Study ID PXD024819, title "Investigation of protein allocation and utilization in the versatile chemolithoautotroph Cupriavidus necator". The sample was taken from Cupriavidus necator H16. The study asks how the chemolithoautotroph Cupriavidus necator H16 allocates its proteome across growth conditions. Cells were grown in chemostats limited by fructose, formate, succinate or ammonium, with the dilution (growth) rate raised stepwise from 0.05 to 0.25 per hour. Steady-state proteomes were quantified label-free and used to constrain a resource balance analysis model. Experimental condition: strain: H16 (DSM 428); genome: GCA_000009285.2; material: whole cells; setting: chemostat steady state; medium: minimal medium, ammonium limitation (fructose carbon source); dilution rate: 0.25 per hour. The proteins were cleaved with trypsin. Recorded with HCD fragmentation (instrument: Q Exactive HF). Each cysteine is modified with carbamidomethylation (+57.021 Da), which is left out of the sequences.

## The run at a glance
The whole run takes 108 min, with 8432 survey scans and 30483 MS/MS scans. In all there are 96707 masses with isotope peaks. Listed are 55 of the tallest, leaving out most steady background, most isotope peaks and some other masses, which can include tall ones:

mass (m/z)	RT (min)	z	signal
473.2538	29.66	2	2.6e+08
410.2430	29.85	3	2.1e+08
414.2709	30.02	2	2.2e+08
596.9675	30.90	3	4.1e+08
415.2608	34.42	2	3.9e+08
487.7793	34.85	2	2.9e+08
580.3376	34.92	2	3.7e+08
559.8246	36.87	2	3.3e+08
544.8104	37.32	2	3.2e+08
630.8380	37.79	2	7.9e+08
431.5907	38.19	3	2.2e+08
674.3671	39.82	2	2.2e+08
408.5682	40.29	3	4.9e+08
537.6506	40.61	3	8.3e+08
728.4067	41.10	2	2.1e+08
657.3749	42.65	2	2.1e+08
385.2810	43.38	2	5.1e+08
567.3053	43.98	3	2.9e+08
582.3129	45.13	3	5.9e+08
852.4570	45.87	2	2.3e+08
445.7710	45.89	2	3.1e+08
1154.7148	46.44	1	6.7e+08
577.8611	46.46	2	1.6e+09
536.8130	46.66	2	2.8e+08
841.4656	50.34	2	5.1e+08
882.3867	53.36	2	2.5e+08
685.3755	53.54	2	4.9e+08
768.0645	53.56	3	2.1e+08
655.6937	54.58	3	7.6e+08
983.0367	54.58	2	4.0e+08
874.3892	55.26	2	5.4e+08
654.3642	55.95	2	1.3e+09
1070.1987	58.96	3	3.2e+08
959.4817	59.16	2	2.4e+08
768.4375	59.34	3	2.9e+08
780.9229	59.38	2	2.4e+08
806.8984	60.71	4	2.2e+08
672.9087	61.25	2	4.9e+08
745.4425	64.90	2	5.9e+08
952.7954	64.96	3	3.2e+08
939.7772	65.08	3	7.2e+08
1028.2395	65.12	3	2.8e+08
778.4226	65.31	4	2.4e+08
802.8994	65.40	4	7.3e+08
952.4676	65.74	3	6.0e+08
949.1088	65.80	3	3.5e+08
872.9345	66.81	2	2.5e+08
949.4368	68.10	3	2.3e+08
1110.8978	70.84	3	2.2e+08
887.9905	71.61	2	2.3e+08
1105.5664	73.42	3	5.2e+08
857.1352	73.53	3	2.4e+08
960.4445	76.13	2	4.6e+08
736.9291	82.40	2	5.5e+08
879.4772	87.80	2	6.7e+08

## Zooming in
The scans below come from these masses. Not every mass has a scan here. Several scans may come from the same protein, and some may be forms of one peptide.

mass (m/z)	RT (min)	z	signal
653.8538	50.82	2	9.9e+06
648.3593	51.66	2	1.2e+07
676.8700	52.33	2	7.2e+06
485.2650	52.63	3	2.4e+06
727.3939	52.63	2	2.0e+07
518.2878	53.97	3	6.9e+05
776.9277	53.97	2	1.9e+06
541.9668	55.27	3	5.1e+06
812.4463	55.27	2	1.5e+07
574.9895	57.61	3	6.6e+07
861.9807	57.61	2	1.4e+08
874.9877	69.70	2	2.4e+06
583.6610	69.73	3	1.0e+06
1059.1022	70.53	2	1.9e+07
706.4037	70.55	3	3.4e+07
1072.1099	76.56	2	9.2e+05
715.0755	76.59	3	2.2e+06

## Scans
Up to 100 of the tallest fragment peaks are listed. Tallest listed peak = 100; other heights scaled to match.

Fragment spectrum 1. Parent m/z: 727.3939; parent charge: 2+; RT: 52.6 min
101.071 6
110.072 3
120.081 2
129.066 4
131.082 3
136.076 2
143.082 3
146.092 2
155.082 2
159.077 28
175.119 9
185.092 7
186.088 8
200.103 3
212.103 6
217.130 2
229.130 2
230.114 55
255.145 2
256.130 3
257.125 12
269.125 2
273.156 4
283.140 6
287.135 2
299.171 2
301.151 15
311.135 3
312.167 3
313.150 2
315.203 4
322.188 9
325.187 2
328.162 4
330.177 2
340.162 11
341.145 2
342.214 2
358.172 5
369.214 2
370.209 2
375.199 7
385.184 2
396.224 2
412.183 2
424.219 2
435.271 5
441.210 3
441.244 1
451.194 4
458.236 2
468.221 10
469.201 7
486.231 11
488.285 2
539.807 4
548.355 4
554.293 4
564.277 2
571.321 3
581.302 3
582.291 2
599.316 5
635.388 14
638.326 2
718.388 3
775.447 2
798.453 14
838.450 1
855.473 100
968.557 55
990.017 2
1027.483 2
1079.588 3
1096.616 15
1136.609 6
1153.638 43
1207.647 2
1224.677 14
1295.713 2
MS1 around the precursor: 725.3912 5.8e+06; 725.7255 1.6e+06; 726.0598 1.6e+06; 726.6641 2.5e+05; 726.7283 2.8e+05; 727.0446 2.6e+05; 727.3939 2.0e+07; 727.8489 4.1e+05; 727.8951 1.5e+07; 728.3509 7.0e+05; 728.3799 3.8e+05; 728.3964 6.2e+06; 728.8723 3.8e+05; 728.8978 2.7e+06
Labelled peaks: 175.119 (y1) | 322.188 (y2) | 435.271 (y3) | 548.355 (y4) | 635.388 (y5) | 798.453 (y6) | 855.473 (y7) | 968.557 (y8) | 1096.616 (y9) | 1153.638 (y10) | 1224.677 (y11) | 1295.713 (y12) | 159.077 (b2) | 230.114 (b3) | 301.151 (b4) | 358.172 (b5) | 486.231 (b6) | 599.316 (b7) | 838.450 (y7-NH3) | 1079.588 (y9-NH3) | 539.807 (y9-H2O²⁺) | 1136.609 (y10-NH3) | 1207.647 (y11-NH3) | 212.103 (b3-H2O) | 283.140 (b4-H2O) | 340.162 (b5-H2O) | 468.221 (b6-H2O) | 469.201 (b6-NH3) | 581.302 (b7-H2O) | 582.291 (b7-NH3) | 638.326 (b8-H2O) | 131.082 (a2) | 273.156 (a4) | 330.177 (a5) | 458.236 (a6) | 571.321 (a7) | 718.388 (precursor-H2O²⁺) | 129.066 (int. GA) | 143.082 (int. AA) | 186.088 (int. GQ) | 200.103 (int. GAA) | 257.125 (int. AGQ) | 299.171 (int. GQI) | 328.162 (int. AAGQ) | 370.209 (int. AGQI) | 101.071 (Imm-Q) | 120.081 (Imm-F) | 136.076 (Imm-Y)
Leading candidate: TGAAGQIGYSLLFR
Est. probability: 0.99
Alternatives: none close
Protein: Malate dehydrogenase (mdh, Q0K8F5)

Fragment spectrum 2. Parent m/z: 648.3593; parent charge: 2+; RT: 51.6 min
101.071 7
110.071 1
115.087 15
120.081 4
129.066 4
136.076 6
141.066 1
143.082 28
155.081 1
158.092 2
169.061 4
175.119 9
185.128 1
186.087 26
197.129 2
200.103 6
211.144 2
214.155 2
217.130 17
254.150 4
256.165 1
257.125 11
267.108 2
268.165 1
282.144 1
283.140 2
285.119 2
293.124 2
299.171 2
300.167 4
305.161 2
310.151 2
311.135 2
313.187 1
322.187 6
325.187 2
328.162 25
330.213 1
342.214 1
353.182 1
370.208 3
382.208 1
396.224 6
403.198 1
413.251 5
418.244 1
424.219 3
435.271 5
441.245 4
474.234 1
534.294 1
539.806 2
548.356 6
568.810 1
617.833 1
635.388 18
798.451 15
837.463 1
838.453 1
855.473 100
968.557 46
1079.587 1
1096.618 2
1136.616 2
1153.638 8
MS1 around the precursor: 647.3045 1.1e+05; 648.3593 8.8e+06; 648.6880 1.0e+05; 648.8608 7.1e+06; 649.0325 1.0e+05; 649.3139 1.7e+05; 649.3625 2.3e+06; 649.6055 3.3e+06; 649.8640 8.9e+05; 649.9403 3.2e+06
Relative to scan 1, this peptide measures about 158.07 Da lighter. The peaks in common include scan 1's y3, y4, y5, y6, y7, y8, y9 and y10. Shifted by that mass: that scan's b4 to 143.082 (b2 here), b5 to 200.103 (b3 here), b6 to 328.162 (b4 here), b7 to 441.245 (b5 here).
Labelled peaks: 175.119 (y1) | 322.187 (y2) | 435.271 (y3) | 548.356 (y4) | 635.388 (y5) | 798.451 (y6) | 855.473 (y7) | 968.557 (y8) | 1096.618 (y9) | 1153.638 (y10) | 143.082 (b2) | 200.103 (b3) | 328.162 (b4) | 441.245 (b5) | 158.092 (y1-NH3) | 305.161 (y2-NH3) | 418.244 (y3-NH3) | 837.463 (y7-H2O) | 838.453 (y7-NH3) | 1079.587 (y9-NH3) | 539.806 (y9-H2O²⁺) | 1136.616 (y10-NH3) | 568.810 (y10-NH3²⁺) | 310.151 (b4-H2O) | 311.135 (b4-NH3) | 424.219 (b5-NH3) | 115.087 (a2) | 300.167 (a4) | 413.251 (a5) | 129.066 (int. AG) | 186.087 (int. GQ) | 257.125 (int. AGQ) | 299.171 (int. GQI) | 370.208 (int. AGQI) | 101.071 (Imm-Q) | 120.081 (Imm-F) | 136.076 (Imm-Y)
Leading candidate: AAGQIGYSLLFR
Est. probability: 0.99
Alternatives: none close
Protein: Malate dehydrogenase (mdh, Q0K8F5)

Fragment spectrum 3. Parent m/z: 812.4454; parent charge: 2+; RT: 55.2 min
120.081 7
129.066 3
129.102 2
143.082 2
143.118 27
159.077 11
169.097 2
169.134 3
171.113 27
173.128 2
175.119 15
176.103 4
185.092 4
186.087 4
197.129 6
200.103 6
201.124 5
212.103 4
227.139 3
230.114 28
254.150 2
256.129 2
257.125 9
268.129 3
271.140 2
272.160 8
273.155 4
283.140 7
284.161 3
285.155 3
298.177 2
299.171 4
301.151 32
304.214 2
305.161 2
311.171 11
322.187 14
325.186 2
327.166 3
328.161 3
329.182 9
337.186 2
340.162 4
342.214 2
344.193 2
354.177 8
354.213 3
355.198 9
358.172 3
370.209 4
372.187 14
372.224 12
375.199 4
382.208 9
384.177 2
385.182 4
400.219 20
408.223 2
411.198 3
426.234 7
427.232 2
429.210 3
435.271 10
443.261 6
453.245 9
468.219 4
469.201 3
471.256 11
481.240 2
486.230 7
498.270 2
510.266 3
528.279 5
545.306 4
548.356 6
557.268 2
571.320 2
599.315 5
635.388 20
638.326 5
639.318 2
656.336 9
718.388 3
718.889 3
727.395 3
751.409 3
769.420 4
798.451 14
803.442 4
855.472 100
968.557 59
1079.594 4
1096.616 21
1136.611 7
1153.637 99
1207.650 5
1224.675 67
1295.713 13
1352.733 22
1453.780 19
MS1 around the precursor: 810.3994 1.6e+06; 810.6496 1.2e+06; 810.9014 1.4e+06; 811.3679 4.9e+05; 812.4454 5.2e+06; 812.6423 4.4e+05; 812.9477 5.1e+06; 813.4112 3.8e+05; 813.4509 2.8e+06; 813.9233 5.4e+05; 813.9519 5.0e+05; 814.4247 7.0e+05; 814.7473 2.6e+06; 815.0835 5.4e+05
Compared with scan 1, the neutral mass is about 170.10 Da heavier. Shared peaks include scan 1's y5, y6, y7, y8, y9, y10, y11 and y12. Moved by the same mass: scan 1's b2 to 329.182 (b4 here), b3 to 400.219 (b5 here), b4 to 471.256 (b6 here), b5 to 528.279 (b7 here), b6 to 656.336 (b8 here).
Labelled peaks: 175.119 (y1) | 322.187 (y2) | 435.271 (y3) | 548.356 (y4) | 635.388 (y5) | 798.451 (y6) | 855.472 (y7) | 968.557 (y8) | 1096.616 (y9) | 1153.637 (y10) | 1224.675 (y11) | 1295.713 (y12) | 1352.733 (y13) | 1453.780 (y14) | 727.395 (y14²⁺) | 171.113 (b2) | 272.160 (b3) | 329.182 (b4) | 400.219 (b5) | 471.256 (b6) | 528.279 (b7) | 656.336 (b8) | 769.420 (b9) | 305.161 (y2-NH3) | 1079.594 (y9-NH3) | 1136.611 (y10-NH3) | 1207.650 (y11-NH3) | 718.388 (y14-H2O²⁺) | 254.150 (b3-H2O) | 311.171 (b4-H2O) | 382.208 (b5-H2O) | 453.245 (b6-H2O) | 510.266 (b7-H2O) | 638.326 (b8-H2O) | 751.409 (b9-H2O) | 143.118 (a2) | 372.224 (a5) | 443.261 (a6) | 803.442 (precursor-H2O²⁺) | 129.066 (int. GA) | 143.082 (int. AA) | 159.077 (int. TG) | 173.128 (int. VT-CO) | 186.087 (int. GQ) | 200.103 (int. GAA) | 201.124 (int. VT) | 212.103 (int. TGA-H2O) | 230.114 (int. TGA) | 257.125 (int. AGQ) | 299.171 (int. GQI) | 301.151 (int. TGAA) | 328.161 (int. AAGQ) | 370.209 (int. AGQI) | 120.081 (Imm-F) | 718.889 (y14-H2O²⁺ iso1)
Leading candidate: AVTGAAGQIGYSLLFR
Est. probability: 0.99
Alternatives: none close
Protein: Malate dehydrogenase (mdh, Q0K8F5)

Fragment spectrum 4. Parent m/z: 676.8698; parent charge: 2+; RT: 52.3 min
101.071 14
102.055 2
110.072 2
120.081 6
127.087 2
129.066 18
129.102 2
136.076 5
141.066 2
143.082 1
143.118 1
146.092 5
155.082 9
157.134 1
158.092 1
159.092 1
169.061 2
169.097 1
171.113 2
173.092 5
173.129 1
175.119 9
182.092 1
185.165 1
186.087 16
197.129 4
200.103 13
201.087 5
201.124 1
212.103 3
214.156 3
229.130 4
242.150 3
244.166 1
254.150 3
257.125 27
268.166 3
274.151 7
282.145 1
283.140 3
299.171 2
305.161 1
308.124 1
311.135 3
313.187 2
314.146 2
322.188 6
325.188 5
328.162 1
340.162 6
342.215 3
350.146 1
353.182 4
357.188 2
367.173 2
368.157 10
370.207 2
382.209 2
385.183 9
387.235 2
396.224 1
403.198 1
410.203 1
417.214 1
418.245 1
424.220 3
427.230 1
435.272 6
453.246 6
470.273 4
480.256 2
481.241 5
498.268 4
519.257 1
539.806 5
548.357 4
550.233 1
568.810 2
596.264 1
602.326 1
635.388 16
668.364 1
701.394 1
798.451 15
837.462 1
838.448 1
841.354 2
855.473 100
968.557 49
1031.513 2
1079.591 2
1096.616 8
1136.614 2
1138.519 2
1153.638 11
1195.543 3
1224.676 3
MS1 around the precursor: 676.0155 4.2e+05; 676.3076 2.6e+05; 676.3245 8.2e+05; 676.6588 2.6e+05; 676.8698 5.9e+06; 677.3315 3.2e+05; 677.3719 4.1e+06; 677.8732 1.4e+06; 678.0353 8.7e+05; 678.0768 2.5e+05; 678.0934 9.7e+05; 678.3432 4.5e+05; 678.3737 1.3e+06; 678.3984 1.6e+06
Compared with scan 2, the neutral mass is about 57.02 Da heavier. Recurring here: scan 2's y3, y4, y5, y6, y7, y8, y9 and y10. Shifted by that mass: scan 2's b2 to 200.103 (b3 here), b3 to 257.125 (b4 here), b4 to 385.183 (b5 here), b5 to 498.268 (b6 here).
Labelled peaks: 175.119 (y1) | 322.188 (y2) | 435.272 (y3) | 548.357 (y4) | 635.388 (y5) | 798.451 (y6) | 855.473 (y7) | 968.557 (y8) | 1096.616 (y9) | 1153.638 (y10) | 1224.676 (y11) | 129.066 (b2) | 200.103 (b3) | 257.125 (b4) | 385.183 (b5) | 498.268 (b6) | 158.092 (y1-NH3) | 305.161 (y2-NH3) | 418.245 (y3-NH3) | 837.462 (y7-H2O) | 838.448 (y7-NH3) | 1079.591 (y9-NH3) | 539.806 (y9-H2O²⁺) | 1136.614 (y10-NH3) | 568.810 (y10-NH3²⁺) | 182.092 (b3-H2O) | 367.173 (b5-H2O) | 368.157 (b5-NH3) | 480.256 (b6-H2O) | 481.241 (b6-NH3) | 101.071 (a2) | 229.130 (a4) | 357.188 (a5) | 470.273 (a6) | 143.082 (int. AA) | 143.118 (int. IG-CO) | 171.113 (int. IG) | 173.129 (int. SL-CO) | 186.087 (int. GQ) | 201.124 (int. SL) | 214.156 (int. QI-CO) | 242.150 (int. QI) | 299.171 (int. GQI) | 308.124 (int. GYS) | 328.162 (int. AAGQ) | 370.207 (int. AGQI) | 120.081 (Imm-F) | 136.076 (Imm-Y)
Leading candidate: GAAGQIGYSLLFR
Est. probability: 0.99
Alternatives: none close
Protein: Malate dehydrogenase (mdh, Q0K8F5)

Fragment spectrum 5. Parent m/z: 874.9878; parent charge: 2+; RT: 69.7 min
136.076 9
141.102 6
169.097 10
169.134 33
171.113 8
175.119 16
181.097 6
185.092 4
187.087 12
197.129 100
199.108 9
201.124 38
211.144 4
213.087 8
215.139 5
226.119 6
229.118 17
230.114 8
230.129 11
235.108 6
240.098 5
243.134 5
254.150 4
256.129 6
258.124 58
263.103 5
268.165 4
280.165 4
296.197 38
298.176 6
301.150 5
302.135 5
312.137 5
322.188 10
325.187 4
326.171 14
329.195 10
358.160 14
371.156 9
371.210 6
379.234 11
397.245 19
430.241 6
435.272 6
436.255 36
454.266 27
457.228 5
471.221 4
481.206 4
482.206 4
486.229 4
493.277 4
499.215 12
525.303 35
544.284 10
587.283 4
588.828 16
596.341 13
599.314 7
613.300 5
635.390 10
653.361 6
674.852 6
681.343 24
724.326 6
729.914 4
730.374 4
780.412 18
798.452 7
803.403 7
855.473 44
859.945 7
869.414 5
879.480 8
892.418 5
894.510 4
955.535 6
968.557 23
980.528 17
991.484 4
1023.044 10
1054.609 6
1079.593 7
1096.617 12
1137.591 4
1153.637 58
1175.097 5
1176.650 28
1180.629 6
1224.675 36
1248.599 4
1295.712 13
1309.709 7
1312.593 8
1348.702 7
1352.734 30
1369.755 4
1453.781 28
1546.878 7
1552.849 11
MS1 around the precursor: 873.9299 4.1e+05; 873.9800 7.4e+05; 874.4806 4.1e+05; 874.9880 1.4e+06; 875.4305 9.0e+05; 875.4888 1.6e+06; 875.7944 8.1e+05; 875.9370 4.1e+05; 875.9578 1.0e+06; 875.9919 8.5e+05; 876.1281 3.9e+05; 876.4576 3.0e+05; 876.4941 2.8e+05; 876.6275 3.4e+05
Compared with scan 3, the neutral mass is about 125.08 Da heavier. The peaks in common include scan 3's y7, y8, y9, y10, y11, y12, y13 and y14. Moved by the same mass: that scan's b2 to 296.197 (b3 here), b3 to 397.245 (b4 here), b4 to 454.266 (b5 here), b5 to 525.303 (b6 here), b6 to 596.341 (b7 here).
Labelled peaks: 175.119 (y1) | 322.188 (y2) | 435.272 (y3) | 635.390 (y5) | 798.452 (y6) | 855.473 (y7) | 968.557 (y8) | 1096.617 (y9) | 1153.637 (y10) | 1224.675 (y11) | 1295.712 (y12) | 1352.734 (y13) | 1453.781 (y14) | 1552.849 (y15) | 197.129 (b2) | 296.197 (b3) | 397.245 (b4) | 454.266 (b5) | 525.303 (b6) | 596.341 (b7) | 653.361 (b8) | 894.510 (b10) | 1079.593 (y9-NH3) | 379.234 (b4-H2O) | 436.255 (b5-H2O) | 169.134 (a2) | 171.113 (int. AV) | 201.124 (int. VT) | 230.114 (int. TGA) | 301.150 (int. TGAA) | 136.076 (Imm-Y)
Leading candidate: (+26)-VAVTGAAGQIGYSLLFR
Est. probability: 0.90
Alternatives: none close
Protein: Malate dehydrogenase (mdh, Q0K8F5)

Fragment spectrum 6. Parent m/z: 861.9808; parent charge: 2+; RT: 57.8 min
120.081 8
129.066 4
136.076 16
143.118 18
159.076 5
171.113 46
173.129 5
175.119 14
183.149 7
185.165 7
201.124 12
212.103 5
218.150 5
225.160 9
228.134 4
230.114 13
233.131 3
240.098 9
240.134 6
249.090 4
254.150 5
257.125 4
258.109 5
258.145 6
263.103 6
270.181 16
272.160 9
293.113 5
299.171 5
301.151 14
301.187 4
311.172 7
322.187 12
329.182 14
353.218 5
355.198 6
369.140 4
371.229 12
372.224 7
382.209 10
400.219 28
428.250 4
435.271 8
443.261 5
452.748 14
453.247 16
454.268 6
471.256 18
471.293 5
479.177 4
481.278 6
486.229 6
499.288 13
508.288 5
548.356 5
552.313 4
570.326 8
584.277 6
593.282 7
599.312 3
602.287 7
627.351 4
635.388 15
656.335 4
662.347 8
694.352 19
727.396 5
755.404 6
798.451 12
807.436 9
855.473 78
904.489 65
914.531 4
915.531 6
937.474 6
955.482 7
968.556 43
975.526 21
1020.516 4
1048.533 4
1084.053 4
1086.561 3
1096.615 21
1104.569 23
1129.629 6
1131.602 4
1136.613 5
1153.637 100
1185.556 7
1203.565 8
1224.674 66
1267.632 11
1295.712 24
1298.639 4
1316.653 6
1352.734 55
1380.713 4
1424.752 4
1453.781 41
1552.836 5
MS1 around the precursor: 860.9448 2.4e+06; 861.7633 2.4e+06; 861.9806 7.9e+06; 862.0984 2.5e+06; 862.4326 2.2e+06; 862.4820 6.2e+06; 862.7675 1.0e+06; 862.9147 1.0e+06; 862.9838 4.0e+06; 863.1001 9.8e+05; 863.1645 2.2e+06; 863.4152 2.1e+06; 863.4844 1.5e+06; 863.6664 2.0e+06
Compared with scan 5, the neutral mass is about 26.01 Da lighter. Recurring here: that scan's y8, y9, y10, y11, y12, y13, y14 and y15. Moved by the same mass: scan 5's b2 to 171.113, b3 to 270.181, b4 to 371.229, b5 to 428.250, b6 to 499.288.
Labelled peaks: 175.119 (y1) | 322.187 (y2) | 435.271 (y3) | 548.356 (y4) | 635.388 (y5) | 798.451 (y6) | 855.473 (y7) | 968.556 (y8) | 1096.615 (y9) | 1153.637 (y10) | 1224.674 (y11) | 1295.712 (y12) | 1352.734 (y13) | 1453.781 (y14) | 727.396 (y14²⁺) | 1552.836 (y15) | 171.113 (b2) | 270.181 (b3) | 371.229 (b4) | 428.250 (b5) | 499.288 (b6) | 570.326 (b7) | 627.351 (b8) | 755.404 (b9) | 1136.613 (y10-NH3) | 353.218 (b4-H2O) | 481.278 (b6-H2O) | 552.313 (b7-H2O) | 143.118 (a2) | 471.293 (a6) | 129.066 (int. GA) | 159.076 (int. TG) | 173.129 (int. VT-CO) | 201.124 (int. VT) | 212.103 (int. TGA-H2O) | 230.114 (int. TGA) | 240.134 (int. VTG-H2O) | 254.150 (int. AVT-H2O) | 257.125 (int. AGQ) | 258.145 (int. VTG) | 272.160 (int. AVT) | 299.171 (int. GQI) | 301.151 (int. TGAA) | 329.182 (int. AVTG) | 120.081 (Imm-F) | 136.076 (Imm-Y)
Leading candidate: VAVTGAAGQIGYSLLFR
Est. probability: 0.99
Alternatives: none close
Protein: Malate dehydrogenase (mdh, Q0K8F5)

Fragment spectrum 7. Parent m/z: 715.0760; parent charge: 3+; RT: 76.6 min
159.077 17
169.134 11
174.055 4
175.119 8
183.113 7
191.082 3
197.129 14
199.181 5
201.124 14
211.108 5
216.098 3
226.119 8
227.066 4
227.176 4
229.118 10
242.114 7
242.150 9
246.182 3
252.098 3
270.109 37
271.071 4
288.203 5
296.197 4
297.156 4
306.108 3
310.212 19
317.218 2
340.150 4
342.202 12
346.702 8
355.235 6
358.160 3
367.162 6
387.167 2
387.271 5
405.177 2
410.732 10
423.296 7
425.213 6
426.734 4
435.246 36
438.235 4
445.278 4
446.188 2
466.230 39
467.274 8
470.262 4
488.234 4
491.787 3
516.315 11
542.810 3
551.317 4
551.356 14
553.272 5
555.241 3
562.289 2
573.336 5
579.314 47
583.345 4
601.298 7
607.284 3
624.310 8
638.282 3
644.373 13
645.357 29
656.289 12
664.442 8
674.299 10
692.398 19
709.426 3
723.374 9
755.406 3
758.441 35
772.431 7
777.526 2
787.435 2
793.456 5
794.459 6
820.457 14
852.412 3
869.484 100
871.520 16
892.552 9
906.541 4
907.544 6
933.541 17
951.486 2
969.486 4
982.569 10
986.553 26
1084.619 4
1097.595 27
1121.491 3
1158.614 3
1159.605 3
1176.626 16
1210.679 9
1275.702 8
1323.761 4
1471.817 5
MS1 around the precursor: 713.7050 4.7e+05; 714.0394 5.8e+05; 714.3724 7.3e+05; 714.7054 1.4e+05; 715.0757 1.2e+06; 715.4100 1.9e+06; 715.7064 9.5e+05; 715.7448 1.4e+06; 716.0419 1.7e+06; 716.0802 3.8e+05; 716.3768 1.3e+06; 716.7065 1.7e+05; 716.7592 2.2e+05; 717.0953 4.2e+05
Labelled peaks: 246.182 (y2) | 317.218 (y3) | 445.278 (y4) | 573.336 (y5) | 644.373 (y6) | 772.431 (y7) | 869.484 (y8) | 435.246 (y8²⁺) | 982.569 (y9) | 491.787 (y9²⁺) | 1097.595 (y10) | 1210.679 (y11) | 1323.761 (y12) | 270.109 (b2) | 367.162 (b3) | 466.230 (b4) | 579.314 (b5) | 692.398 (b6) | 820.457 (b7) | 933.541 (b8) | 755.406 (y7-NH3) | 426.734 (y8-NH3²⁺) | 252.098 (b2-H2O) | 562.289 (b5-NH3) | 242.114 (a2) | 438.235 (a4) | 551.317 (a5) | 169.134 (int. PV-CO) | 197.129 (int. PV) | 199.181 (int. IL-CO) | 201.124 (int. LD-CO) | 226.119 (int. QP) | 227.176 (int. IL) | 229.118 (int. LD) | 242.150 (int. LQ) | 297.156 (int. PQA) | 310.212 (int. PVI) | 342.202 (int. LLD) | 355.235 (int. ILQ) | 423.296 (int. PVIL) | 425.213 (int. PQAQ) | 470.262 (int. QLLD) | 551.356 (int. PVILQ) | 553.272 (int. PQAQQ) | 624.310 (int. PQAQQA) | 664.442 (int. PVILQL)
Leading candidate: (+26)-DQPVILQLLDLPQAQQAVK
Est. probability: 0.90
Alternatives: none close
Protein: Malate dehydrogenase (mdh, Q0K8F5)

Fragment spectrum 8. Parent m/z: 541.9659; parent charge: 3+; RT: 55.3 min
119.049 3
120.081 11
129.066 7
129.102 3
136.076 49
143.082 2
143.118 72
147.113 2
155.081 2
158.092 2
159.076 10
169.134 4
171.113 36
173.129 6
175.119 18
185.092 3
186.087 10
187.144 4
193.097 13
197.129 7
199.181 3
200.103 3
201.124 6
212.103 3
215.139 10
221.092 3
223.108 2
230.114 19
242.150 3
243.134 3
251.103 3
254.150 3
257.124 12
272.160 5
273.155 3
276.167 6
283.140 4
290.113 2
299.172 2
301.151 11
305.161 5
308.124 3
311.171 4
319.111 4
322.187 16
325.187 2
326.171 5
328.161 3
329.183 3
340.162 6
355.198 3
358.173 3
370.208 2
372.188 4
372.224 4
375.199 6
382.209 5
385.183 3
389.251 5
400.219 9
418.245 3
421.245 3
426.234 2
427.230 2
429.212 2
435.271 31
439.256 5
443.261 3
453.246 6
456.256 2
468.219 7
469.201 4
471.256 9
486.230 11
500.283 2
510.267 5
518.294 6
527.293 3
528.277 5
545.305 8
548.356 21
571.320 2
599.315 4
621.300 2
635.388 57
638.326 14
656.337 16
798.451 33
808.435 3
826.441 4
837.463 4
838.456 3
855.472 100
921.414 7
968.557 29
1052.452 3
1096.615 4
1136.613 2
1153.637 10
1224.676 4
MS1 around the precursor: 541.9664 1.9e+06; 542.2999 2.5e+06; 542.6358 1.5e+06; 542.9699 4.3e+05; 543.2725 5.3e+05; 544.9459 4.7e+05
Same neutral mass as scan 3, at another charge and at about the same time. The peaks in common include scan 3's y4, y5, y6, y7, y8, y9, y10 and y11.
Labelled peaks: 175.119 (y1) | 322.187 (y2) | 435.271 (y3) | 548.356 (y4) | 635.388 (y5) | 798.451 (y6) | 855.472 (y7) | 968.557 (y8) | 1096.615 (y9) | 1153.637 (y10) | 1224.676 (y11) | 171.113 (b2) | 272.160 (b3) | 329.183 (b4) | 400.219 (b5) | 471.256 (b6) | 528.277 (b7) | 656.337 (b8) | 826.441 (b10) | 158.092 (y1-NH3) | 305.161 (y2-NH3) | 418.245 (y3-NH3) | 837.463 (y7-H2O) | 1136.613 (y10-NH3) | 254.150 (b3-H2O) | 311.171 (b4-H2O) | 382.209 (b5-H2O) | 453.246 (b6-H2O) | 510.267 (b7-H2O) | 638.326 (b8-H2O) | 808.435 (b10-H2O) | 143.118 (a2) | 372.224 (a5) | 443.261 (a6) | 500.283 (a7) | 129.066 (int. GA) | 143.082 (int. AA) | 159.076 (int. TG) | 173.129 (int. VT-CO) | 186.087 (int. GQ) | 193.097 (int. GY-CO) | 200.103 (int. GAA) | 201.124 (int. VT) | 212.103 (int. TGA-H2O) | 221.092 (int. GY) | 223.108 (int. YS-CO) | 230.114 (int. TGA) | 242.150 (int. QI) | 251.103 (int. YS) | 257.124 (int. AGQ) | 290.113 (int. GYS-H2O) | 299.172 (int. GQI) | 301.151 (int. TGAA) | 308.124 (int. GYS) | 328.161 (int. AAGQ) | 370.208 (int. AGQI) | 120.081 (Imm-F) | 136.076 (Imm-Y)
Leading candidate: AVTGAAGQIGYSLLFR
Est. probability: 0.99
Alternatives: none close
Protein: Malate dehydrogenase (mdh, Q0K8F5)

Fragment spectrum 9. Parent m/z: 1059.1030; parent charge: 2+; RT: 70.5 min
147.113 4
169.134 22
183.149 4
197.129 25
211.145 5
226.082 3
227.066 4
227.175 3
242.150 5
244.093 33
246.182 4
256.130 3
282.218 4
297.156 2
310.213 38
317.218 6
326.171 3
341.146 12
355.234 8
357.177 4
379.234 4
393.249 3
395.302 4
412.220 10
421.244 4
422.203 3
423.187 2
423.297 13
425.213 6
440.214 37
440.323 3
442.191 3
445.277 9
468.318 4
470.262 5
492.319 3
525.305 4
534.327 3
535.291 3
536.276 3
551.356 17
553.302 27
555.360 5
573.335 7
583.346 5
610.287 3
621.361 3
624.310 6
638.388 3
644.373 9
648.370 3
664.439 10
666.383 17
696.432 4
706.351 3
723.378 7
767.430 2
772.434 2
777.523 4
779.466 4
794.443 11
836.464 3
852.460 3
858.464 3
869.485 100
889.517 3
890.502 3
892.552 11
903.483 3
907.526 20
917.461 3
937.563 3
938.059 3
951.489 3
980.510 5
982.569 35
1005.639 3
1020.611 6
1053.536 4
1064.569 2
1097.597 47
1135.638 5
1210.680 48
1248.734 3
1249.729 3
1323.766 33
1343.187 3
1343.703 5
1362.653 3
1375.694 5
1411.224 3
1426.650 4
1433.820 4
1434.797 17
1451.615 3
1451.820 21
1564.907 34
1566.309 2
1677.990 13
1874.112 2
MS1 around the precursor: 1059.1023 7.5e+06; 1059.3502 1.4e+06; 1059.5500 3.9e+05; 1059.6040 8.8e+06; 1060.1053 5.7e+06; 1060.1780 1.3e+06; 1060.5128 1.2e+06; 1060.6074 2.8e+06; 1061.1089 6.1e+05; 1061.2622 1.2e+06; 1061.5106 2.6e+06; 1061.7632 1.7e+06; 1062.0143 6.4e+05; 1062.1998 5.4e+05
Compared with scan 7, this peptide measures about 26.01 Da lighter. Shared peaks include scan 7's y5, y6, y7, y8, y9, y10, y11 and y12. Shifted by that mass: that scan's b2 to 244.093, b3 to 341.146, b4 to 440.214, b5 to 553.302, b6 to 666.383.
Labelled peaks: 147.113 (y1) | 246.182 (y2) | 317.218 (y3) | 445.277 (y4) | 573.335 (y5) | 644.373 (y6) | 772.434 (y7) | 869.485 (y8) | 982.569 (y9) | 1097.597 (y10) | 1210.680 (y11) | 1323.766 (y12) | 1451.820 (y13) | 1564.907 (y14) | 1677.990 (y15) | 1874.112 (y17) | 937.563 (y17²⁺) | 244.093 (b2) | 341.146 (b3) | 440.214 (b4) | 553.302 (b5) | 666.383 (b6) | 794.443 (b7) | 907.526 (b8) | 1020.611 (b9) | 1135.638 (b10) | 852.460 (y8-NH3) | 1433.820 (y13-H2O) | 1434.797 (y13-NH3) | 226.082 (b2-H2O) | 227.066 (b2-NH3) | 422.203 (b4-H2O) | 423.187 (b4-NH3) | 535.291 (b5-H2O) | 536.276 (b5-NH3) | 648.370 (b6-H2O) | 889.517 (b8-H2O) | 890.502 (b8-NH3) | 412.220 (a4) | 525.305 (a5) | 638.388 (a6) | 169.134 (int. PV-CO) | 183.149 (int. LP-CO) | 197.129 (int. PV) | 211.145 (int. LP) | 227.175 (int. IL) | 242.150 (int. LQ) | 297.156 (int. PQA) | 310.213 (int. PVI) | 326.171 (int. DLP) | 355.234 (int. ILQ) | 423.297 (int. PVIL) | 425.213 (int. PQAQ) | 468.318 (int. ILQL) | 470.262 (int. QLLD) | 551.356 (int. PVILQ) | 624.310 (int. PQAQQA) | 664.439 (int. PVILQL) | 938.059 (y17²⁺ iso1)
Leading candidate: DQPVILQLLDLPQAQQAVK
Est. probability: 0.99
Alternatives: none close
Protein: Malate dehydrogenase (mdh, Q0K8F5)

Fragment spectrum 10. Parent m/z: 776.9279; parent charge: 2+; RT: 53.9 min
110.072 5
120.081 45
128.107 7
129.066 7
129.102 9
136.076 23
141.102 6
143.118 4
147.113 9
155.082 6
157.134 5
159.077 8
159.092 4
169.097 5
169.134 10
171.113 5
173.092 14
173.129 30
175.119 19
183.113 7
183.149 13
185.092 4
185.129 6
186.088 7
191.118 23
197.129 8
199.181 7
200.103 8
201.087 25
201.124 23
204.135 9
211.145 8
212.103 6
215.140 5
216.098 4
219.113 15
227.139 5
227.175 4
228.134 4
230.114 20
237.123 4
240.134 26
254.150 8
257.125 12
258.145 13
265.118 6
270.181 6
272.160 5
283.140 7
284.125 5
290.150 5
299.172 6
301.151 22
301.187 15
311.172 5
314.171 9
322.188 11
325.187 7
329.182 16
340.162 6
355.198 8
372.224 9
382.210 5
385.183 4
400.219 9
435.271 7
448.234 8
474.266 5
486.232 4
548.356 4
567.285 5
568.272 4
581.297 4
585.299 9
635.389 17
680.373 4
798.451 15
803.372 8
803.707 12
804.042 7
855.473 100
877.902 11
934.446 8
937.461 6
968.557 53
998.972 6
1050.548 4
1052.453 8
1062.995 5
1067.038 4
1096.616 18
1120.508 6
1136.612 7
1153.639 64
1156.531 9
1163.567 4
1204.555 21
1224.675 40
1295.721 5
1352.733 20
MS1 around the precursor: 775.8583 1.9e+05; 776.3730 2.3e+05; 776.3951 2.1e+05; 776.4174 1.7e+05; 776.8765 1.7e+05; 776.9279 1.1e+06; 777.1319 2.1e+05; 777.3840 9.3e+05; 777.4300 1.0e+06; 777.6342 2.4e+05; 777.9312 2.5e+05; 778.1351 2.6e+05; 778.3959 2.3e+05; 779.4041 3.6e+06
Relative to scan 8, this peptide measures about 71.03 Da lighter. The peaks in common include that scan's y4, y5, y6, y7, y8, y9, y10 and y11. Moved by the same mass: scan 8's b3 to 201.124 (b2 here), b4 to 258.145 (b3 here), b5 to 329.182 (b4 here), b6 to 400.219 (b5 here), b8 to 585.299 (b7 here).
Labelled peaks: 175.119 (y1) | 322.188 (y2) | 435.271 (y3) | 548.356 (y4) | 635.389 (y5) | 798.451 (y6) | 855.473 (y7) | 968.557 (y8) | 1096.616 (y9) | 1153.639 (y10) | 1224.675 (y11) | 1295.721 (y12) | 1352.733 (y13) | 201.124 (b2) | 258.145 (b3) | 329.182 (b4) | 400.219 (b5) | 585.299 (b7) | 1136.612 (y10-NH3) | 183.113 (b2-H2O) | 240.134 (b3-H2O) | 311.172 (b4-H2O) | 382.210 (b5-H2O) | 567.285 (b7-H2O) | 568.272 (b7-NH3) | 680.373 (b8-H2O) | 173.129 (a2) | 301.187 (a4) | 372.224 (a5) | 129.066 (int. GA) | 143.118 (int. IG-CO) | 159.077 (int. TG) | 171.113 (int. IG) | 186.088 (int. GQ) | 199.181 (int. LL-CO) | 200.103 (int. GAA) | 212.103 (int. TGA-H2O) | 227.175 (int. LL) | 230.114 (int. TGA) | 257.125 (int. AGQ) | 299.172 (int. GQI) | 301.151 (int. TGAA) | 120.081 (Imm-F) | 136.076 (Imm-Y)
Leading candidate: VTGAAGQIGYSLLFR
Est. probability: 0.99
Alternatives: none close
Protein: Malate dehydrogenase (mdh, Q0K8F5)

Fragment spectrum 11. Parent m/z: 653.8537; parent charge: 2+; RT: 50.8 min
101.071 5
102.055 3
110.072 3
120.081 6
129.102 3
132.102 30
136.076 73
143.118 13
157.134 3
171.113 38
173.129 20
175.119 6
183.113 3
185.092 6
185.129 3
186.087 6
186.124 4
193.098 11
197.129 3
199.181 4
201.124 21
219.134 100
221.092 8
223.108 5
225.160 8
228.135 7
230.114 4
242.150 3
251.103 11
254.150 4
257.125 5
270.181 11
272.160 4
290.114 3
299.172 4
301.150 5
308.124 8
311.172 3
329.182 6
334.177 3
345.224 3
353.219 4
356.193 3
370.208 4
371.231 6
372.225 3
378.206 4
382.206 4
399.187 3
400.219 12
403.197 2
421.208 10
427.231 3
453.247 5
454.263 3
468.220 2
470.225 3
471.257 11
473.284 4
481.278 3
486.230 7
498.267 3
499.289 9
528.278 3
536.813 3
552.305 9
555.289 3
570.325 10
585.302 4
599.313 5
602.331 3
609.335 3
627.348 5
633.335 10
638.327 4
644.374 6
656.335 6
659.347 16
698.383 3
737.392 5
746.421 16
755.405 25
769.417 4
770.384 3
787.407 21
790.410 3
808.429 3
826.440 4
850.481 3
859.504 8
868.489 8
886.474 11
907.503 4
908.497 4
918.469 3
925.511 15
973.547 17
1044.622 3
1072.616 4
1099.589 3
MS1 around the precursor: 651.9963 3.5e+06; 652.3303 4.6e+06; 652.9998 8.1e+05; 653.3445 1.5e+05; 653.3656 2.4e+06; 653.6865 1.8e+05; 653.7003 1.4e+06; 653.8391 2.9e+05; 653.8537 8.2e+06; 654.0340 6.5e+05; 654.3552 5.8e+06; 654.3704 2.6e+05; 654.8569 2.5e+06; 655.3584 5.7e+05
Relative to scan 6, this peptide measures about 416.25 Da lighter. The peaks in common include that scan's b2, b3, b4, b6, b7, b8 and b9. Moved by the same mass: that scan's y4 to 132.102 (y1 here), y5 to 219.134 (y2 here), y8 to 552.305 (y5 here).
Labelled peaks: 132.102 (y1) | 219.134 (y2) | 552.305 (y5) | 171.113 (b2) | 270.181 (b3) | 371.231 (b4) | 499.289 (b6) | 570.325 (b7) | 627.348 (b8) | 755.405 (b9) | 868.489 (b10) | 925.511 (b11) | 201.124 (y2-H2O) | 421.208 (y4-H2O) | 790.410 (y8-H2O) | 918.469 (y10-H2O) | 353.219 (b4-H2O) | 481.278 (b6-H2O) | 609.335 (b8-H2O) | 850.481 (b10-H2O) | 907.503 (b11-H2O) | 143.118 (a2) | 186.087 (int. GQ) | 193.098 (int. GY-CO) | 221.092 (int. GY) | 223.108 (int. YS-CO) | 230.114 (int. TGA) | 242.150 (int. QI) | 251.103 (int. YS) | 254.150 (int. AVT-H2O) | 257.125 (int. AGQ) | 272.160 (int. AVT) | 290.114 (int. GYS-H2O) | 299.172 (int. GQI) | 301.150 (int. TGAA) | 308.124 (int. GYS) | 329.182 (int. AVTG) | 334.177 (int. IGY) | 356.193 (int. GQIG) | 370.208 (int. AGQI) | 101.071 (Imm-Q) | 136.076 (Imm-Y)
Leading candidate: VAVTGAAGQIGYSL
Est. probability: 0.99
Alternatives: none close
Protein: Malate dehydrogenase (mdh, Q0K8F5)

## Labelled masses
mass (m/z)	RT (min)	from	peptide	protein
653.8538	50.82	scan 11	VAVTGAAGQIGYSL	mdh
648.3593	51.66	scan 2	AAGQIGYSLLFR	mdh
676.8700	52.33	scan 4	GAAGQIGYSLLFR	mdh
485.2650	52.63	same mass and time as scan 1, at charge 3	TGAAGQIGYSLLFR	mdh
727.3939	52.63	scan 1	TGAAGQIGYSLLFR	mdh
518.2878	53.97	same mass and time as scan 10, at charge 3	VTGAAGQIGYSLLFR	mdh
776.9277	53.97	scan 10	VTGAAGQIGYSLLFR	mdh
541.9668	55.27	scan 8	AVTGAAGQIGYSLLFR	mdh
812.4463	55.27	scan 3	AVTGAAGQIGYSLLFR	mdh
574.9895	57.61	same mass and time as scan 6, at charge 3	VAVTGAAGQIGYSLLFR	mdh
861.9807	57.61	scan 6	VAVTGAAGQIGYSLLFR	mdh
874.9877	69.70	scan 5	(+26)-VAVTGAAGQIGYSLLFR	mdh
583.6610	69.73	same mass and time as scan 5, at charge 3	(+26)-VAVTGAAGQIGYSLLFR	mdh
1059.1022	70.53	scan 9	DQPVILQLLDLPQAQQAVK	mdh
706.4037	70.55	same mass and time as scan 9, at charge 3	DQPVILQLLDLPQAQQAVK	mdh
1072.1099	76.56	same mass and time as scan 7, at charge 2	(+26)-DQPVILQLLDLPQAQQAVK	mdh
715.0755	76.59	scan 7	(+26)-DQPVILQLLDLPQAQQAVK	mdh

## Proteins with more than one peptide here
- Scans 1, 2, 3, 4, 5, 6, 7, 8, 9, 10 and 11: 8 peptides of Malate dehydrogenase (mdh, Q0K8F5). These scans cover residues 8-24 and 34-52 of its 327 residues.